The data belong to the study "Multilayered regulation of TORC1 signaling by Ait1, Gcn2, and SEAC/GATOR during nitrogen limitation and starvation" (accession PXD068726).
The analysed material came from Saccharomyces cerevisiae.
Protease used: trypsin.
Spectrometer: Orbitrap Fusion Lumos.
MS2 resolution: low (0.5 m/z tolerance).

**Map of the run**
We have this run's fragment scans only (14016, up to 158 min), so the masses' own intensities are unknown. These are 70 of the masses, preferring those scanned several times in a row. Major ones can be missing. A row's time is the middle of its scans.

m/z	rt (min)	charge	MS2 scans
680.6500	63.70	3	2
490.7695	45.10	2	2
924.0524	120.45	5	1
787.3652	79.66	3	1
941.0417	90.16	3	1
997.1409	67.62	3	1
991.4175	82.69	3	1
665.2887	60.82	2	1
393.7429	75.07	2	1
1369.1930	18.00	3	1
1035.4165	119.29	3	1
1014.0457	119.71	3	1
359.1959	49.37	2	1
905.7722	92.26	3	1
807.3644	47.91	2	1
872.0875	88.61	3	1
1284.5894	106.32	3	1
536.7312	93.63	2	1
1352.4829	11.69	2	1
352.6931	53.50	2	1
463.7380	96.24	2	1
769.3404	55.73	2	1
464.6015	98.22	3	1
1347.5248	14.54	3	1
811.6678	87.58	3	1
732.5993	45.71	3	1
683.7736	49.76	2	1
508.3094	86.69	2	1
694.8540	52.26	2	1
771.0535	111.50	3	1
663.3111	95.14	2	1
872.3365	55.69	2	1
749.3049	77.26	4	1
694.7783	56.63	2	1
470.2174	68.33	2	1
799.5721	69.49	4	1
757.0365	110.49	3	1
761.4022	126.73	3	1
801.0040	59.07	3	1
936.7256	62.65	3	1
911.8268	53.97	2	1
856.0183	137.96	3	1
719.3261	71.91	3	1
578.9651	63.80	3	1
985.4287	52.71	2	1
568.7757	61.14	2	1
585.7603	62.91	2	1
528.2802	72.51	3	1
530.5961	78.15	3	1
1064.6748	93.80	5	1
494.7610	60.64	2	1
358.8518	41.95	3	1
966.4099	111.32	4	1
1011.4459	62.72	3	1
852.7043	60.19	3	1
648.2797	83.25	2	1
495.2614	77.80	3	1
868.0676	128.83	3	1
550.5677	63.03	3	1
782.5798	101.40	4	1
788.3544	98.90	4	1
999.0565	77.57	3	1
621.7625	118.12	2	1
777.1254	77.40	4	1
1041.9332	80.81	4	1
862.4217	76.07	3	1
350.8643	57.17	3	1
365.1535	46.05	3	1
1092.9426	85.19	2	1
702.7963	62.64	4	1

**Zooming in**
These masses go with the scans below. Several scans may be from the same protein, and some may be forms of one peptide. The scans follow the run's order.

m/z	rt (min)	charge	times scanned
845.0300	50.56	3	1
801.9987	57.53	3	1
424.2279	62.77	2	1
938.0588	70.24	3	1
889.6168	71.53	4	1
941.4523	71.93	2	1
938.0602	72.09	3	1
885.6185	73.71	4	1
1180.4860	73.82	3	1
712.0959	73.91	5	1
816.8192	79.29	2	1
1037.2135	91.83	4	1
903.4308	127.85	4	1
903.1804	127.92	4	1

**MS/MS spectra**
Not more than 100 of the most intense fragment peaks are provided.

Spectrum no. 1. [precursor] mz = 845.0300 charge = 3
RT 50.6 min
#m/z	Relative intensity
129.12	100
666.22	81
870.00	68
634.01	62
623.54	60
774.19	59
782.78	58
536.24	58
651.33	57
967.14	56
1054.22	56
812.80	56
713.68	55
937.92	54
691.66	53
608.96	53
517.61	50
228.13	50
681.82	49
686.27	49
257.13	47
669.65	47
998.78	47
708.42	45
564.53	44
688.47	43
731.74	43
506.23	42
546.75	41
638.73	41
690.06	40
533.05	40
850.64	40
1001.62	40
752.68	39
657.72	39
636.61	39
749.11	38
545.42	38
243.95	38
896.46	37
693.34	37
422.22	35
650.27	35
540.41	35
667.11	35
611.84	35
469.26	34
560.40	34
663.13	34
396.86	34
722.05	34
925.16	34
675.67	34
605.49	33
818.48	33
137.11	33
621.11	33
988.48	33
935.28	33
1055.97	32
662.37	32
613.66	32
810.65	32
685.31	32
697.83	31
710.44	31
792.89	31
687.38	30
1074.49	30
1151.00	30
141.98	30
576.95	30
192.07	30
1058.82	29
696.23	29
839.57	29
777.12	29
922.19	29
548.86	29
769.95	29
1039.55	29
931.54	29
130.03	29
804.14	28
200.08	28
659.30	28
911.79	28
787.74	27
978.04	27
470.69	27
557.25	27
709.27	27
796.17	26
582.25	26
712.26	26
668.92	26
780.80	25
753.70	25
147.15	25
Ion assignments: none
Best candidate: unidentified

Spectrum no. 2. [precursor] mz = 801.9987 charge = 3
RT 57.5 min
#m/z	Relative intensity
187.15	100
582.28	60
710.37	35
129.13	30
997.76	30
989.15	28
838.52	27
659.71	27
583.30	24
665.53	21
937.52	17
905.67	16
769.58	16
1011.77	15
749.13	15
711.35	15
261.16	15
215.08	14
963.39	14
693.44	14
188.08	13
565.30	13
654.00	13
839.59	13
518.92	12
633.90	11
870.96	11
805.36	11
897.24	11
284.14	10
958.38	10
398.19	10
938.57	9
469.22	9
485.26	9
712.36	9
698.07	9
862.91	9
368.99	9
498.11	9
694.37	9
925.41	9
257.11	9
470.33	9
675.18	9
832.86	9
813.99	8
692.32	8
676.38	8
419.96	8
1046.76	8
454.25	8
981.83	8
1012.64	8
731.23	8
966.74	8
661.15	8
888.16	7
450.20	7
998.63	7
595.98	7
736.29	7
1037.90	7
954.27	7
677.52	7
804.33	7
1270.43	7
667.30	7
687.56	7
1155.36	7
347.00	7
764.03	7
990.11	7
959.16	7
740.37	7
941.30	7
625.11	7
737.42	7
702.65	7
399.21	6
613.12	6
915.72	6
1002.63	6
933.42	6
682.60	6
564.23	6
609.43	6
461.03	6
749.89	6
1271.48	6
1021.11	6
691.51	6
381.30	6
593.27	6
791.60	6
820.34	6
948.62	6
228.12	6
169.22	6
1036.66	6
Ion assignments:
ion	m/z
y2+ +NK	261.16
y3+ +H	398.19
y4+ +S	485.26
y5+ +P	582.28
y6+ +K	710.37
y7+ +K	838.52
y7++	419.96
y8+ +V	937.52
y9+ +V	1036.66
y9++	518.92
y11++ +DD	633.90
y12++ +D	691.51
y13++ +D	749.13
y15++ +DE	870.96
y17++ +DS(+79.97)	1011.77
y17+++	675.18
b2+ +TL	215.08
y1-H2O+	129.13
y5-H2O+	564.23
y5-NH3+	565.30
y6-H2O+	692.32
y16-H3PO4++	905.67
b3-H3PO4+	284.14
b10-H3PO4+	1155.36
b11-H3PO4+	1270.43
b15-H3PO4++	862.91
a2+	187.15
y8++ or a4+	469.22
precursor-H3PO4+++	769.58
y5+ 13C	583.30
y6+ 13C	711.35
y7+ 13C	839.59
y8+ 13C	938.57
b11-H3PO4+ 13C	1271.48
Best candidate: TLS(+79.97)DS(+79.97)DEDDDDVVKKPSHNK
Reliability: very likely
Next best: T(+79.97)LSDS(+79.97)DEDDDDVVKKPSHNK - long shot
Localization is not certain.
Protein: RNA polymerase-associated protein CTR9 (CTR9, P89105)

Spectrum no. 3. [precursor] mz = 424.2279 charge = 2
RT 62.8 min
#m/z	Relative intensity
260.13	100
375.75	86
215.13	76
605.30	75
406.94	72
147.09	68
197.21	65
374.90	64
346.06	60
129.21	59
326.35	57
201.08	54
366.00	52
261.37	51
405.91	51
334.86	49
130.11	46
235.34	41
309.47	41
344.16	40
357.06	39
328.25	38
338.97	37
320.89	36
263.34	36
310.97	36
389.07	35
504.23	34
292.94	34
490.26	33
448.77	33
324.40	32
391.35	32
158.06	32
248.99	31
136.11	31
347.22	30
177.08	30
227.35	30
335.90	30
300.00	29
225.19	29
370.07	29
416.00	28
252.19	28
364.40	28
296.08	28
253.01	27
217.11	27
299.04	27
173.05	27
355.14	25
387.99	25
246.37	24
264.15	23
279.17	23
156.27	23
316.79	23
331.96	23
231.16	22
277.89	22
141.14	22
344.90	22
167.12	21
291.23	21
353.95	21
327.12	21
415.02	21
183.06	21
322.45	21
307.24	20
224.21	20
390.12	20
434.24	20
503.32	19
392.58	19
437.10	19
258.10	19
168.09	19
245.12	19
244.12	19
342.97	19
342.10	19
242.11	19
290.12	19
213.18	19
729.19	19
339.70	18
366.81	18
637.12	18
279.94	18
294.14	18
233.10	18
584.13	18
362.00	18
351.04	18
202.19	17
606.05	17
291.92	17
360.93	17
Ion assignments:
ion	m/z
y1+ +K	147.09
y2+ +L	260.13
y4+ +ED	504.23
y5+ +T	605.30
b3+ +ELT	344.16
b2-H2O+	225.19
a2+	215.13
Best candidate: ELTEDLK
Reliability: toss-up
Protein: Clustered mitochondria protein 1 (CLU1, Q03690), if the peptide is right

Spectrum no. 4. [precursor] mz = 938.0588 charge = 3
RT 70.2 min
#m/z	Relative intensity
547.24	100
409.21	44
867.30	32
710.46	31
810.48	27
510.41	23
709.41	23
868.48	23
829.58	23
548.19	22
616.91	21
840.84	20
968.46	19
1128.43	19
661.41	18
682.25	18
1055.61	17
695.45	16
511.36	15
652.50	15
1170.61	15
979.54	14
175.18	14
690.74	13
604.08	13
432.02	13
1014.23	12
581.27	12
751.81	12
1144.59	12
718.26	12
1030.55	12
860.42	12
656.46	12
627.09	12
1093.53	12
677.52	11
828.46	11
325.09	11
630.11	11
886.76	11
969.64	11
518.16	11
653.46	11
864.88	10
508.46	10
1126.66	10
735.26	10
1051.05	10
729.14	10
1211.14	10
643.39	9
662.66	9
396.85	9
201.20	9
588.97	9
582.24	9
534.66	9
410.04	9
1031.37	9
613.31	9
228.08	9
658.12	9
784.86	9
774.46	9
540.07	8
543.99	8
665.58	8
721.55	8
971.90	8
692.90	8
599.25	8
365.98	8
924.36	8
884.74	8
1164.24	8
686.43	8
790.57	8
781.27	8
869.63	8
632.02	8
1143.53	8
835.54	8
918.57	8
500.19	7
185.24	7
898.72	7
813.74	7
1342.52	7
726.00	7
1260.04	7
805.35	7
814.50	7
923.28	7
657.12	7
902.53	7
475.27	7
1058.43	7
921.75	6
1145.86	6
Ion assignments:
ion	m/z
y1+ +R	175.18
y3+ +PH	409.21
y4+ +T	510.41
y5+ +A	581.27
y6+ +A	652.50
y7+ +G	709.41
y8+ +T	810.48
y9+ +G	867.30
y10+ +T	968.46
y11+ +S	1055.61
y12+ +D	1170.61
y14+ +DG	1342.52
b4+	547.24
b9+	1128.43
b7-H3PO4+	828.46
b9-H3PO4+	1030.55
b10-H3PO4+	1143.53
b17-H3PO4++	924.36
y3+ 13C	410.04
b4+ 13C	548.19
y9+ 13C	868.48
y10+ 13C	969.64
b9-H3PO4+ 13C	1031.37
Best candidate: RFQDPS(+79.97)DSDLNDDGDSTGTGAATPHR
Reliability: toss-up
Next best: RFQDPSDS(+79.97)DLNDDGDSTGTGAATPHR - long shot
Localization is not certain.
Protein: Inactive deaminase YJL070C (YJL070C, P40361)

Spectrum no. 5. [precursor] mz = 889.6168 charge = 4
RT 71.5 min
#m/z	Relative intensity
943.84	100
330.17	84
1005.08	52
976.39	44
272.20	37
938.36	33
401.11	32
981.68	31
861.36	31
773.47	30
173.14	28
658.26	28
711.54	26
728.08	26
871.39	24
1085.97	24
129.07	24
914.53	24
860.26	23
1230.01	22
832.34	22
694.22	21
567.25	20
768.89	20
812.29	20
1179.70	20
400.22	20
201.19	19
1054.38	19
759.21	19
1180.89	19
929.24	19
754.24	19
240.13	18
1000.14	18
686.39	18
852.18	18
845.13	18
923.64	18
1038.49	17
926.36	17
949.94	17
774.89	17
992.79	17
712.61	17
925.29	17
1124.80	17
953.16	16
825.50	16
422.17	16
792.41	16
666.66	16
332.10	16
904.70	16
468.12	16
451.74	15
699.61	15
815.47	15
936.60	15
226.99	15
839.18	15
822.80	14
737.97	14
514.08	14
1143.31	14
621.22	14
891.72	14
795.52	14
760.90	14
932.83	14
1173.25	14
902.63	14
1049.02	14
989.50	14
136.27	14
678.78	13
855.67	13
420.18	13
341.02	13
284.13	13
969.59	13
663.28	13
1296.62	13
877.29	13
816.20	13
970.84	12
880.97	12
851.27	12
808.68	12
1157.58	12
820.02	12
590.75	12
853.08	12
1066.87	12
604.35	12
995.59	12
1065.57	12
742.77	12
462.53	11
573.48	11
Ion assignments:
ion	m/z
y2+ +PR	272.20
y3+ +K	400.22
y5+ +EE	658.26
y6+ +D	773.47
y7+ +Y	936.60
y8+ +E	1065.57
y9+ +N	1179.70
b2+ +EA	201.19
b14++	812.29
b16++ +DL	926.36
y24-H3PO4+++	976.39
b4-H2O+	401.11
a2+	173.14
b3-H2O+ or y5++	330.17
Y immonium	136.27
Best candidate: EAM(+15.99)AISEHNVKDDS(+79.97)DLS(+79.97)DKDNEYDEEKPR
Reliability: toss-up
Next best: EAM(+15.99)AIS(+79.97)EHNVKDDSDLS(+79.97)DKDNEYDEEKPR - toss-up
Localization is not certain.
Protein: RNA polymerase-associated protein CTR9 (CTR9, P89105)

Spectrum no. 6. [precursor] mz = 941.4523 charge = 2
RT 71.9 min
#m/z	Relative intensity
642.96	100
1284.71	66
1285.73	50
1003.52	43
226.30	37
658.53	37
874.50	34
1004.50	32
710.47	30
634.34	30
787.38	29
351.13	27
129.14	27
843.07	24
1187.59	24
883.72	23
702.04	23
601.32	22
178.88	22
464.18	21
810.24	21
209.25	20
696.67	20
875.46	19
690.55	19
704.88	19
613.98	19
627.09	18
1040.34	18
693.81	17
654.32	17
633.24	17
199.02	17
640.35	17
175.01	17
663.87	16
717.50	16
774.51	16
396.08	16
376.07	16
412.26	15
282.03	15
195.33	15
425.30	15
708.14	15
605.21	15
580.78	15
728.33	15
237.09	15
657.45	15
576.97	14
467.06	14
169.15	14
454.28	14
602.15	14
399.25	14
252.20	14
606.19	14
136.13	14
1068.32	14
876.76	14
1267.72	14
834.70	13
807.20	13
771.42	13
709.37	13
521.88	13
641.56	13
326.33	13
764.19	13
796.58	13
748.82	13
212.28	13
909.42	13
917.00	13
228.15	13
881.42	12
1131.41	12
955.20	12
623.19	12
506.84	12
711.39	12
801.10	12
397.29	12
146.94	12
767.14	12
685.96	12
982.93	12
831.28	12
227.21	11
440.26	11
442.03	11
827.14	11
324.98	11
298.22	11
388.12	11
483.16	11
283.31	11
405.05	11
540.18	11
Ion assignments:
ion	m/z
y5+	601.32
y6+ +G	658.53
y7+ +E	787.38
y8+ +S	874.50
y9+ +E	1003.52
y11+ +AL	1187.59
y12+ +P	1284.71
y12++	642.96
y1-H2O+	129.14
y6-H2O+	640.35
b4-H3PO4+	399.25
y8+ 13C	875.46
y9+ 13C	1004.50
y12+ 13C	1285.73
Best candidate: LS(+79.97)SETPALESEGPQTKK
Reliability: toss-up
Next best: LSSET(+79.97)PALESEGPQTKK - toss-up; LSS(+79.97)ETPALESEGPQTKK - long shot
Localization is not certain.
Protein: Multisite-specific tRNA:(cytosine-C(5))-methyltransferase (NCL1, P38205)

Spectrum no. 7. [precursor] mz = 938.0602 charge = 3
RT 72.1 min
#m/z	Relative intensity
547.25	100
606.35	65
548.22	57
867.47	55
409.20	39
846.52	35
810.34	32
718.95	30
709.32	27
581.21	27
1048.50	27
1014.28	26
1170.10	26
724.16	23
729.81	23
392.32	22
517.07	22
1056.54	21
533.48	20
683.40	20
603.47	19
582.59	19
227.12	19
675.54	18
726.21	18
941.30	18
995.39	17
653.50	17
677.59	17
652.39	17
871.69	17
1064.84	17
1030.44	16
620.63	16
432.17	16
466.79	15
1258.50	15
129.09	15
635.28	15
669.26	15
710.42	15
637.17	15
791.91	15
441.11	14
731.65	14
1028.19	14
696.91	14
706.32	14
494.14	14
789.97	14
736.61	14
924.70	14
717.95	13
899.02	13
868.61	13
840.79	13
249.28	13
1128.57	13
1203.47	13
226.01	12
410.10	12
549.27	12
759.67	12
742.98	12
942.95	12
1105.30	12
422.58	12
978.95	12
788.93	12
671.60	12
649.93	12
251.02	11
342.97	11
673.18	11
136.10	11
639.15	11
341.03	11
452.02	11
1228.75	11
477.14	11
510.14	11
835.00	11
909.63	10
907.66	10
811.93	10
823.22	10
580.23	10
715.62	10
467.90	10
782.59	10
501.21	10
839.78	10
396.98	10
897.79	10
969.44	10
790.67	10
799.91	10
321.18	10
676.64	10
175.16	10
Ion assignments:
ion	m/z
y1+ +R	175.16
y3+ +PH	409.20
y4+ +T	510.14
y5+ +A	581.21
y6+ +A	652.39
y7+ +G	709.32
y8+ +T	810.34
y9+ +G	867.47
b3+ +RFQ	432.17
b4+ +D	547.25
b7+ +PSD	846.52
b9-H3PO4+	1030.44
a1+	129.09
y3+ 13C	410.10
y7+ 13C	710.42
y9+ 13C	868.61
Best candidate: RFQDPSDS(+79.97)DLNDDGDSTGTGAATPHR
Reliability: toss-up
Next best: RFQDPSDSDLNDDGDS(+79.97)TGTGAATPHR - long shot; RFQDPS(+79.97)DSDLNDDGDSTGTGAATPHR - long shot
Localization is not certain.
Protein: Inactive deaminase YJL070C (YJL070C, P40361)

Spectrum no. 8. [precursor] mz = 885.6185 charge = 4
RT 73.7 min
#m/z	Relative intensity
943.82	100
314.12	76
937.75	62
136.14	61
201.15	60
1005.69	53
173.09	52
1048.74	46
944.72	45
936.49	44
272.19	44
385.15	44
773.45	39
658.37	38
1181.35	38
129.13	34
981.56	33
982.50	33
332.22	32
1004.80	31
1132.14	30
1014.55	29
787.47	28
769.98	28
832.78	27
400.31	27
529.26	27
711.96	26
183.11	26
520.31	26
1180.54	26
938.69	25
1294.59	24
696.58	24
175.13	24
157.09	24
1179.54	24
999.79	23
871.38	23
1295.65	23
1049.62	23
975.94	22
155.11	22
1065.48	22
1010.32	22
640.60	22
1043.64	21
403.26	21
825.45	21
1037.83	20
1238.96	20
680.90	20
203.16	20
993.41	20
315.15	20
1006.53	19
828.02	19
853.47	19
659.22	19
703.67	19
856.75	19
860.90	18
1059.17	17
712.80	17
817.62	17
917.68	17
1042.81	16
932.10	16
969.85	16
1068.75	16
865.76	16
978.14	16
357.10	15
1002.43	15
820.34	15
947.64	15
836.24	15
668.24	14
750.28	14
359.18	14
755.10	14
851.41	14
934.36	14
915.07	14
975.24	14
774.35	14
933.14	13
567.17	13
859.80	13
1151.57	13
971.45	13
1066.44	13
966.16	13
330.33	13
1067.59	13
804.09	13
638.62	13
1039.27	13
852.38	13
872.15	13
Ion assignments:
ion	m/z
y1+ +R	175.13
y2+ +P	272.19
y3+ +K	400.31
y4+ +E	529.26
y5+ +E	658.37
y6+ +D	773.45
y7+ +Y	936.49
y8+ +E	1065.48
y9+ +N	1179.54
y10+ +D	1294.59
b2+ +EA	201.15
b3+ +M	332.22
b4+ +A	403.26
b20++	1181.35
b25+++	1004.80
b2-H2O+	183.11
b3-H2O+	314.12
b8-H3PO4+	851.41
b20-H3PO4++	1132.14
a2+	173.09
b13-H3PO4++ or y11++	711.96
Y immonium	136.14
y5+ 13C	659.22
y6+ 13C	774.35
y8+ 13C	1066.44
y10+ 13C	1295.65
Best candidate: EAMAIS(+79.97)EHNVKDDSDLS(+79.97)DKDNEYDEEKPR
Reliability: toss-up
Next best: EAMAISEHNVKDDS(+79.97)DLS(+79.97)DKDNEYDEEKPR - long shot; EAMAIS(+79.97)EHNVKDDS(+79.97)DLSDKDNEYDEEKPR - long shot
Localization is not certain.
Protein: RNA polymerase-associated protein CTR9 (CTR9, P89105)

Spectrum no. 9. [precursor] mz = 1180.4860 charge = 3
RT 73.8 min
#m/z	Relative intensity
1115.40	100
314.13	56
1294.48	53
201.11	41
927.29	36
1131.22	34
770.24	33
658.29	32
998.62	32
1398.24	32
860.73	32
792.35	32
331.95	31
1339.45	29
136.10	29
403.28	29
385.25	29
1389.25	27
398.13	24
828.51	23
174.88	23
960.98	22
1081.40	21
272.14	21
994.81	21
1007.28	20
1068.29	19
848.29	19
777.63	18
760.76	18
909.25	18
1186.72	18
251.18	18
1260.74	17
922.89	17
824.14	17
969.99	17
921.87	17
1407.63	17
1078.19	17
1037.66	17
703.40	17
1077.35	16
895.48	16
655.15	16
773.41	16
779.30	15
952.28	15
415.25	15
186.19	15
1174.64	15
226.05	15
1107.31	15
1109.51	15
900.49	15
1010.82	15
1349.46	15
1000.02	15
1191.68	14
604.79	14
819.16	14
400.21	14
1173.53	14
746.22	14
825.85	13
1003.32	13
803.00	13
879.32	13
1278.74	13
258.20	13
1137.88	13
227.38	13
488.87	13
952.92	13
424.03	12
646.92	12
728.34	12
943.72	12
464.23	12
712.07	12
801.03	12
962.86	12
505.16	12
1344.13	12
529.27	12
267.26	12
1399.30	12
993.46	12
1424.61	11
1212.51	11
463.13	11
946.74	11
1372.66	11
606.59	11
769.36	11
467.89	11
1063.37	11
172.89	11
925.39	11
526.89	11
Ion assignments:
ion	m/z
y1+ +R	174.88
y2+ +P	272.14
y3+ +K	400.21
y4+ +E	529.27
y5+ +E	658.29
y6+ +D	773.41
y10+	1294.48
b2+ +EA	201.11
b3+ +M	331.95
b4+ +A	403.28
b9+	1063.37
b12++ +VKD	703.40
y14-H3PO4++	860.73
b3-H2O+	314.13
y14++ or b16-H2O++	909.25
y16++ or b18-H3PO4++	1010.82
precursor-H2O+++	1174.64
Y immonium	136.10
Best candidate: EAMAIS(+79.97)EHNVKDDSDLS(+79.97)DKDNEYDEEKPR
Reliability: very likely
Next best: EAMAIS(+79.97)EHNVKDDS(+79.97)DLSDKDNEYDEEKPR - long shot
Localization is not certain.
Protein: RNA polymerase-associated protein CTR9 (CTR9, P89105)

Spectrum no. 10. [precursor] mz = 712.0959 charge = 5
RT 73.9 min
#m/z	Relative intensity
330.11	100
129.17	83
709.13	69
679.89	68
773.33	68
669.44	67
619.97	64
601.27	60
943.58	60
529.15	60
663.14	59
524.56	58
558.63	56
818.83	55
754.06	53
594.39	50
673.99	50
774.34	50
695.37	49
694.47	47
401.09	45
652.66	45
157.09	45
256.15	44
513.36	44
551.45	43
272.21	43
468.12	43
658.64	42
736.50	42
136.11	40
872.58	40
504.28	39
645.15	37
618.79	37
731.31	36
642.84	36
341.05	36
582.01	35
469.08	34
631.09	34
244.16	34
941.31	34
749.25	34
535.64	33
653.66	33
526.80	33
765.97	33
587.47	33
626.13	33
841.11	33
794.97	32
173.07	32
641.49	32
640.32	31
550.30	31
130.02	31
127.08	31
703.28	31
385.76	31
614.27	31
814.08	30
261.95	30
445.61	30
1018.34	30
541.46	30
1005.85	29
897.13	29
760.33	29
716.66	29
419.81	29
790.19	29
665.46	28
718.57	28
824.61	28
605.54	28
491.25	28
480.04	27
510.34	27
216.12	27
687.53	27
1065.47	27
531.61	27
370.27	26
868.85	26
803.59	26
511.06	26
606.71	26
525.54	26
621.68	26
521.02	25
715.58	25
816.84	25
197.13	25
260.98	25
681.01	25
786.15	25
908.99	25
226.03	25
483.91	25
Ion assignments:
ion	m/z
y2+ +PR	272.21
y4+ +EK	529.15
y6+ +DE	773.33
y8+ +EY	1065.47
b9-H3PO4++	491.25
b18-H3PO4++	1018.34
a2+	173.07
Y immonium	136.11
Best candidate: EAM(+15.99)AIS(+79.97)EHNVKDDSDLS(+79.97)DKDNEYDEEKPR selected as M+1
Reliability: toss-up
Next best: EAM(+15.99)AISEHNVKDDS(+79.97)DLS(+79.97)DKDNEYDEEKPR selected as M+1 - long shot; EAM(+15.99)AIS(+79.97)EHNVKDDS(+79.97)DLSDKDNEYDEEKPR selected as M+1 - long shot
Localization is not certain.
Protein: RNA polymerase-associated protein CTR9 (CTR9, P89105), if the peptide is right

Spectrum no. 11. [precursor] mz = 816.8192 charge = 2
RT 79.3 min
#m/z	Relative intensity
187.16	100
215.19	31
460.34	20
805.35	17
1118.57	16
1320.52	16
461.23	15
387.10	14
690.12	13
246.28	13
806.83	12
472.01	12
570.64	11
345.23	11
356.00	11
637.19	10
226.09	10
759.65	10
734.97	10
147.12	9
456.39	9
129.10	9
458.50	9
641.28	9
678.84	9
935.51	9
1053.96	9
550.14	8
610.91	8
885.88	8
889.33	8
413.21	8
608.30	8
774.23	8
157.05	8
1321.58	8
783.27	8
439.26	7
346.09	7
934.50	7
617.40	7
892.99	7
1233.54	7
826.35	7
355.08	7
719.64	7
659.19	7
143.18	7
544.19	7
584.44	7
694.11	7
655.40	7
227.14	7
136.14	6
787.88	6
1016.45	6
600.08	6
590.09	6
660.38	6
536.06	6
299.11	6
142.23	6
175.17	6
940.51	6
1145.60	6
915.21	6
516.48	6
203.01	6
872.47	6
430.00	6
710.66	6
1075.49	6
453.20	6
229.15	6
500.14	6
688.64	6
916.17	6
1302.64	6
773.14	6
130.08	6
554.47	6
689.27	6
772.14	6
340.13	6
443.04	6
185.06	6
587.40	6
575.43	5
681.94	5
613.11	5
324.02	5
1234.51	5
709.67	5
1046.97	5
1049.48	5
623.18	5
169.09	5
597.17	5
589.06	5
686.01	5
Ion assignments:
ion	m/z
y1+ +K	147.12
y2+ +V	246.28
y3+ +V	345.23
y4+ +D	460.34
y5+ +D	575.43
y7+ +DD	805.35
y8+ +E	934.50
y9+ +D	1049.48
b2+ +TL	215.19
y1-H2O+	129.10
y2-NH3+	229.15
y10-H3PO4+	1118.57
y11-H3PO4+	1233.54
y12-H3PO4+	1320.52
b10-H3PO4+	1075.49
a2+	187.16
y11-H3PO4+ 13C	1234.51
y12-H3PO4+ 13C	1321.58
Best candidate: TLSDS(+79.97)DEDDDDVVK
Reliability: likely
Next best: TLS(+79.97)DSDEDDDDVVK - long shot
Localization is not certain.
Protein: RNA polymerase-associated protein CTR9 (CTR9, P89105)

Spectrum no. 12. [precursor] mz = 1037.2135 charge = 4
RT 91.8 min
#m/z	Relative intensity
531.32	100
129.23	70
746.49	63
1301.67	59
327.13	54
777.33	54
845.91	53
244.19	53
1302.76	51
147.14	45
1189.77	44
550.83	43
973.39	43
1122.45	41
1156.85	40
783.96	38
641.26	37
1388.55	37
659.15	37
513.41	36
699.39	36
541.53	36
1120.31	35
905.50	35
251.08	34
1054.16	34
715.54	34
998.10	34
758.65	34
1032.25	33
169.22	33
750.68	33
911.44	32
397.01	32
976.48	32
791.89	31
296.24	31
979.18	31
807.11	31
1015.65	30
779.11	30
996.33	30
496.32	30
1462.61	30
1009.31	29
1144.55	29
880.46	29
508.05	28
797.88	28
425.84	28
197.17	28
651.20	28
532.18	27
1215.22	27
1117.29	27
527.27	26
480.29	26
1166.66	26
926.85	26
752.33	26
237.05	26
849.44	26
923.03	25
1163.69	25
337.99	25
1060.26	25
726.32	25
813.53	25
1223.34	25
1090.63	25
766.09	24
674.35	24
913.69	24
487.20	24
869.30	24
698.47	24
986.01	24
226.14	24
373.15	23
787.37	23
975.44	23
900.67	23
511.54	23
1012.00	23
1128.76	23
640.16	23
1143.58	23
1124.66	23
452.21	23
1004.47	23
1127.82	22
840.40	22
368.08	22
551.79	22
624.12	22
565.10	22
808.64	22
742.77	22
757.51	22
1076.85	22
Ion assignments: none
Best candidate: no confident match

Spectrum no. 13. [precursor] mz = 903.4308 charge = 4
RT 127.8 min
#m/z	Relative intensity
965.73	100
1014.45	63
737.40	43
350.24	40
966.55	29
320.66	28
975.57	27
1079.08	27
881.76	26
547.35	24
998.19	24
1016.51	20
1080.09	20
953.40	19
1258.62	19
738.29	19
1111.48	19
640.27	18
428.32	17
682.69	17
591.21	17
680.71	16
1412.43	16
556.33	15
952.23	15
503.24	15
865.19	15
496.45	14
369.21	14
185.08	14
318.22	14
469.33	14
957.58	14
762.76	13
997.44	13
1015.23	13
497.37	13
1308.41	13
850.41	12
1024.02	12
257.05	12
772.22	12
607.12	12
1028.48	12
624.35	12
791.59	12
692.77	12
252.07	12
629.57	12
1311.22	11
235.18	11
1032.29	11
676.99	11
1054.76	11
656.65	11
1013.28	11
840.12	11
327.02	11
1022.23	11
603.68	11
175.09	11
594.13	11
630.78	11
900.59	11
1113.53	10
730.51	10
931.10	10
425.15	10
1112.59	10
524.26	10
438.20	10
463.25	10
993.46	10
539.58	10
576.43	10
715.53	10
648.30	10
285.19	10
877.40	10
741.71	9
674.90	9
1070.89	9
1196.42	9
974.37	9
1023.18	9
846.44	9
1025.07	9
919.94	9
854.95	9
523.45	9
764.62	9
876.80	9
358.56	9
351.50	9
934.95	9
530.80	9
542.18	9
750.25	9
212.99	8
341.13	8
Ion assignments:
ion	m/z
y1+ +R	175.09
y4+ +QIS	503.24
y5+ +H	640.27
y6+ +P	737.40
y7+ +L	850.41
y15++	931.10
b3+ +LVH	350.24
b9+	997.44
b11+ +NF	1258.62
b14++ +LIP	791.59
b17++ +APR	953.40
y17-H3PO4++	965.73
b19-H3PO4++	1016.51
a2+	185.08
b10++ or y9++	556.33
y18-H3PO4++ or y17++	1014.45
b10+ or y9+	1111.48
y6+ 13C	738.29
Best candidate: LVHFPDSSNNFLIPAPRGS(+79.97)SDS(+79.97)FNLPHQISR selected as M+1
Reliability: toss-up
Next best: LVHFPDSSNNFLIPAPRGSS(+79.97)DS(+79.97)FNLPHQISR selected as M+1 - toss-up
Localization is not certain.
Protein: Protein JSN1 (JSN1, P47135)

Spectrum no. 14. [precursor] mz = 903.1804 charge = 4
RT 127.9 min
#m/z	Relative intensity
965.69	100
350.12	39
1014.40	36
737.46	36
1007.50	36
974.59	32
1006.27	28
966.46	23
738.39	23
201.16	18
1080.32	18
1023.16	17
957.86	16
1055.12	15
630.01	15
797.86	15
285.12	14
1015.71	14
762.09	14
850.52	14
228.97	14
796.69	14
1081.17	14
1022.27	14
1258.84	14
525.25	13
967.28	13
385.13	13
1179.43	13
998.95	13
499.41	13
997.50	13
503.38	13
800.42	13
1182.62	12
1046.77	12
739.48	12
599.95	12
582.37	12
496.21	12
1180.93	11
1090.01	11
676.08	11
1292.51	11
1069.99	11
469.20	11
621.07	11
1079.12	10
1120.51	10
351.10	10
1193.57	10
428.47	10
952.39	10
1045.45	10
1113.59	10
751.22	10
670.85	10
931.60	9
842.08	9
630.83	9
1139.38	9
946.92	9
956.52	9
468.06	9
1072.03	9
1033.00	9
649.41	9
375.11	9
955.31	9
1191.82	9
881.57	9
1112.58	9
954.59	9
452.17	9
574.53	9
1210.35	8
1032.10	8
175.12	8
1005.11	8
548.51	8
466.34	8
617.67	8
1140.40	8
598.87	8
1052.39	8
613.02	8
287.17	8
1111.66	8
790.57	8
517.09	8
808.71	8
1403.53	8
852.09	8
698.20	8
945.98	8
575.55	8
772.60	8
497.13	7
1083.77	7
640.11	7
Ion assignments:
ion	m/z
y1+ +R	175.12
y3+ +IS	375.11
y4+ +Q	503.38
y6+ +PH	737.46
y7+ +L	850.52
b3+ +LVH	350.12
b9+	997.50
b9++	499.41
b11++ +NF	630.01
b3+ 13C	351.10
Best candidate: LVHFPDSSNNFLIPAPRGS(+79.97)S(+79.97)DSFNLPHQISR
Reliability: toss-up
Next best: LVHFPDSSNNFLIPAPRGSS(+79.97)DS(+79.97)FNLPHQISR - long shot; LVHFPDSSNNFLIPAPRGS(+79.97)SDS(+79.97)FNLPHQISR - long shot
Localization is not certain.
Protein: Protein JSN1 (JSN1, P47135), if the peptide is right

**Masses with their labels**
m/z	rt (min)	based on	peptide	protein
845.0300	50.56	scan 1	unknown	-
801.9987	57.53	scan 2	TLS(+79.97)DS(+79.97)DEDDDDVVKKPSHNK (site uncertain)	CTR9
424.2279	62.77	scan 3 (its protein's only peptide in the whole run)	ELTEDLK (only a guess)	CLU1, if the peptide is right (rests on one peptide)
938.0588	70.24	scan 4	RFQDPS(+79.97)DSDLNDDGDSTGTGAATPHR (site uncertain)	YJL070C
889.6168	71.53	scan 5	EAM(+15.99)AISEHNVKDDS(+79.97)DLS(+79.97)DKDNEYDEEKPR (site uncertain)	CTR9
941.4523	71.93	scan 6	LS(+79.97)SETPALESEGPQTKK (site uncertain)	NCL1
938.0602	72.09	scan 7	RFQDPSDS(+79.97)DLNDDGDSTGTGAATPHR (site uncertain)	YJL070C
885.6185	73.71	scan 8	EAMAIS(+79.97)EHNVKDDSDLS(+79.97)DKDNEYDEEKPR (site uncertain)	CTR9
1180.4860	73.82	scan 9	EAMAIS(+79.97)EHNVKDDSDLS(+79.97)DKDNEYDEEKPR (site uncertain)	CTR9
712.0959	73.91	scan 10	EAM(+15.99)AIS(+79.97)EHNVKDDSDLS(+79.97)DKDNEYDEEKPR selected as M+1 (uncertain)	CTR9, if the peptide is right
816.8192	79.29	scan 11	TLSDS(+79.97)DEDDDDVVK (site uncertain)	CTR9
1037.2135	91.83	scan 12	unknown	-
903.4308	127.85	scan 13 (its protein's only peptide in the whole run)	LVHFPDSSNNFLIPAPRGS(+79.97)SDS(+79.97)FNLPHQISR selected as M+1 (site uncertain)	JSN1 (rests on one peptide)
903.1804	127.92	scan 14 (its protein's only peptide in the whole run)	LVHFPDSSNNFLIPAPRGS(+79.97)S(+79.97)DSFNLPHQISR (only a guess)	JSN1, if the peptide is right (rests on one peptide)

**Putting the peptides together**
- Scans 2, 5, 8, 9 and 11: 3 peptides of RNA polymerase-associated protein CTR9 (CTR9, P89105). These scans cover residues 961-989 and 1013-1032 of its 1077 residues. Scan 10 may belong here too.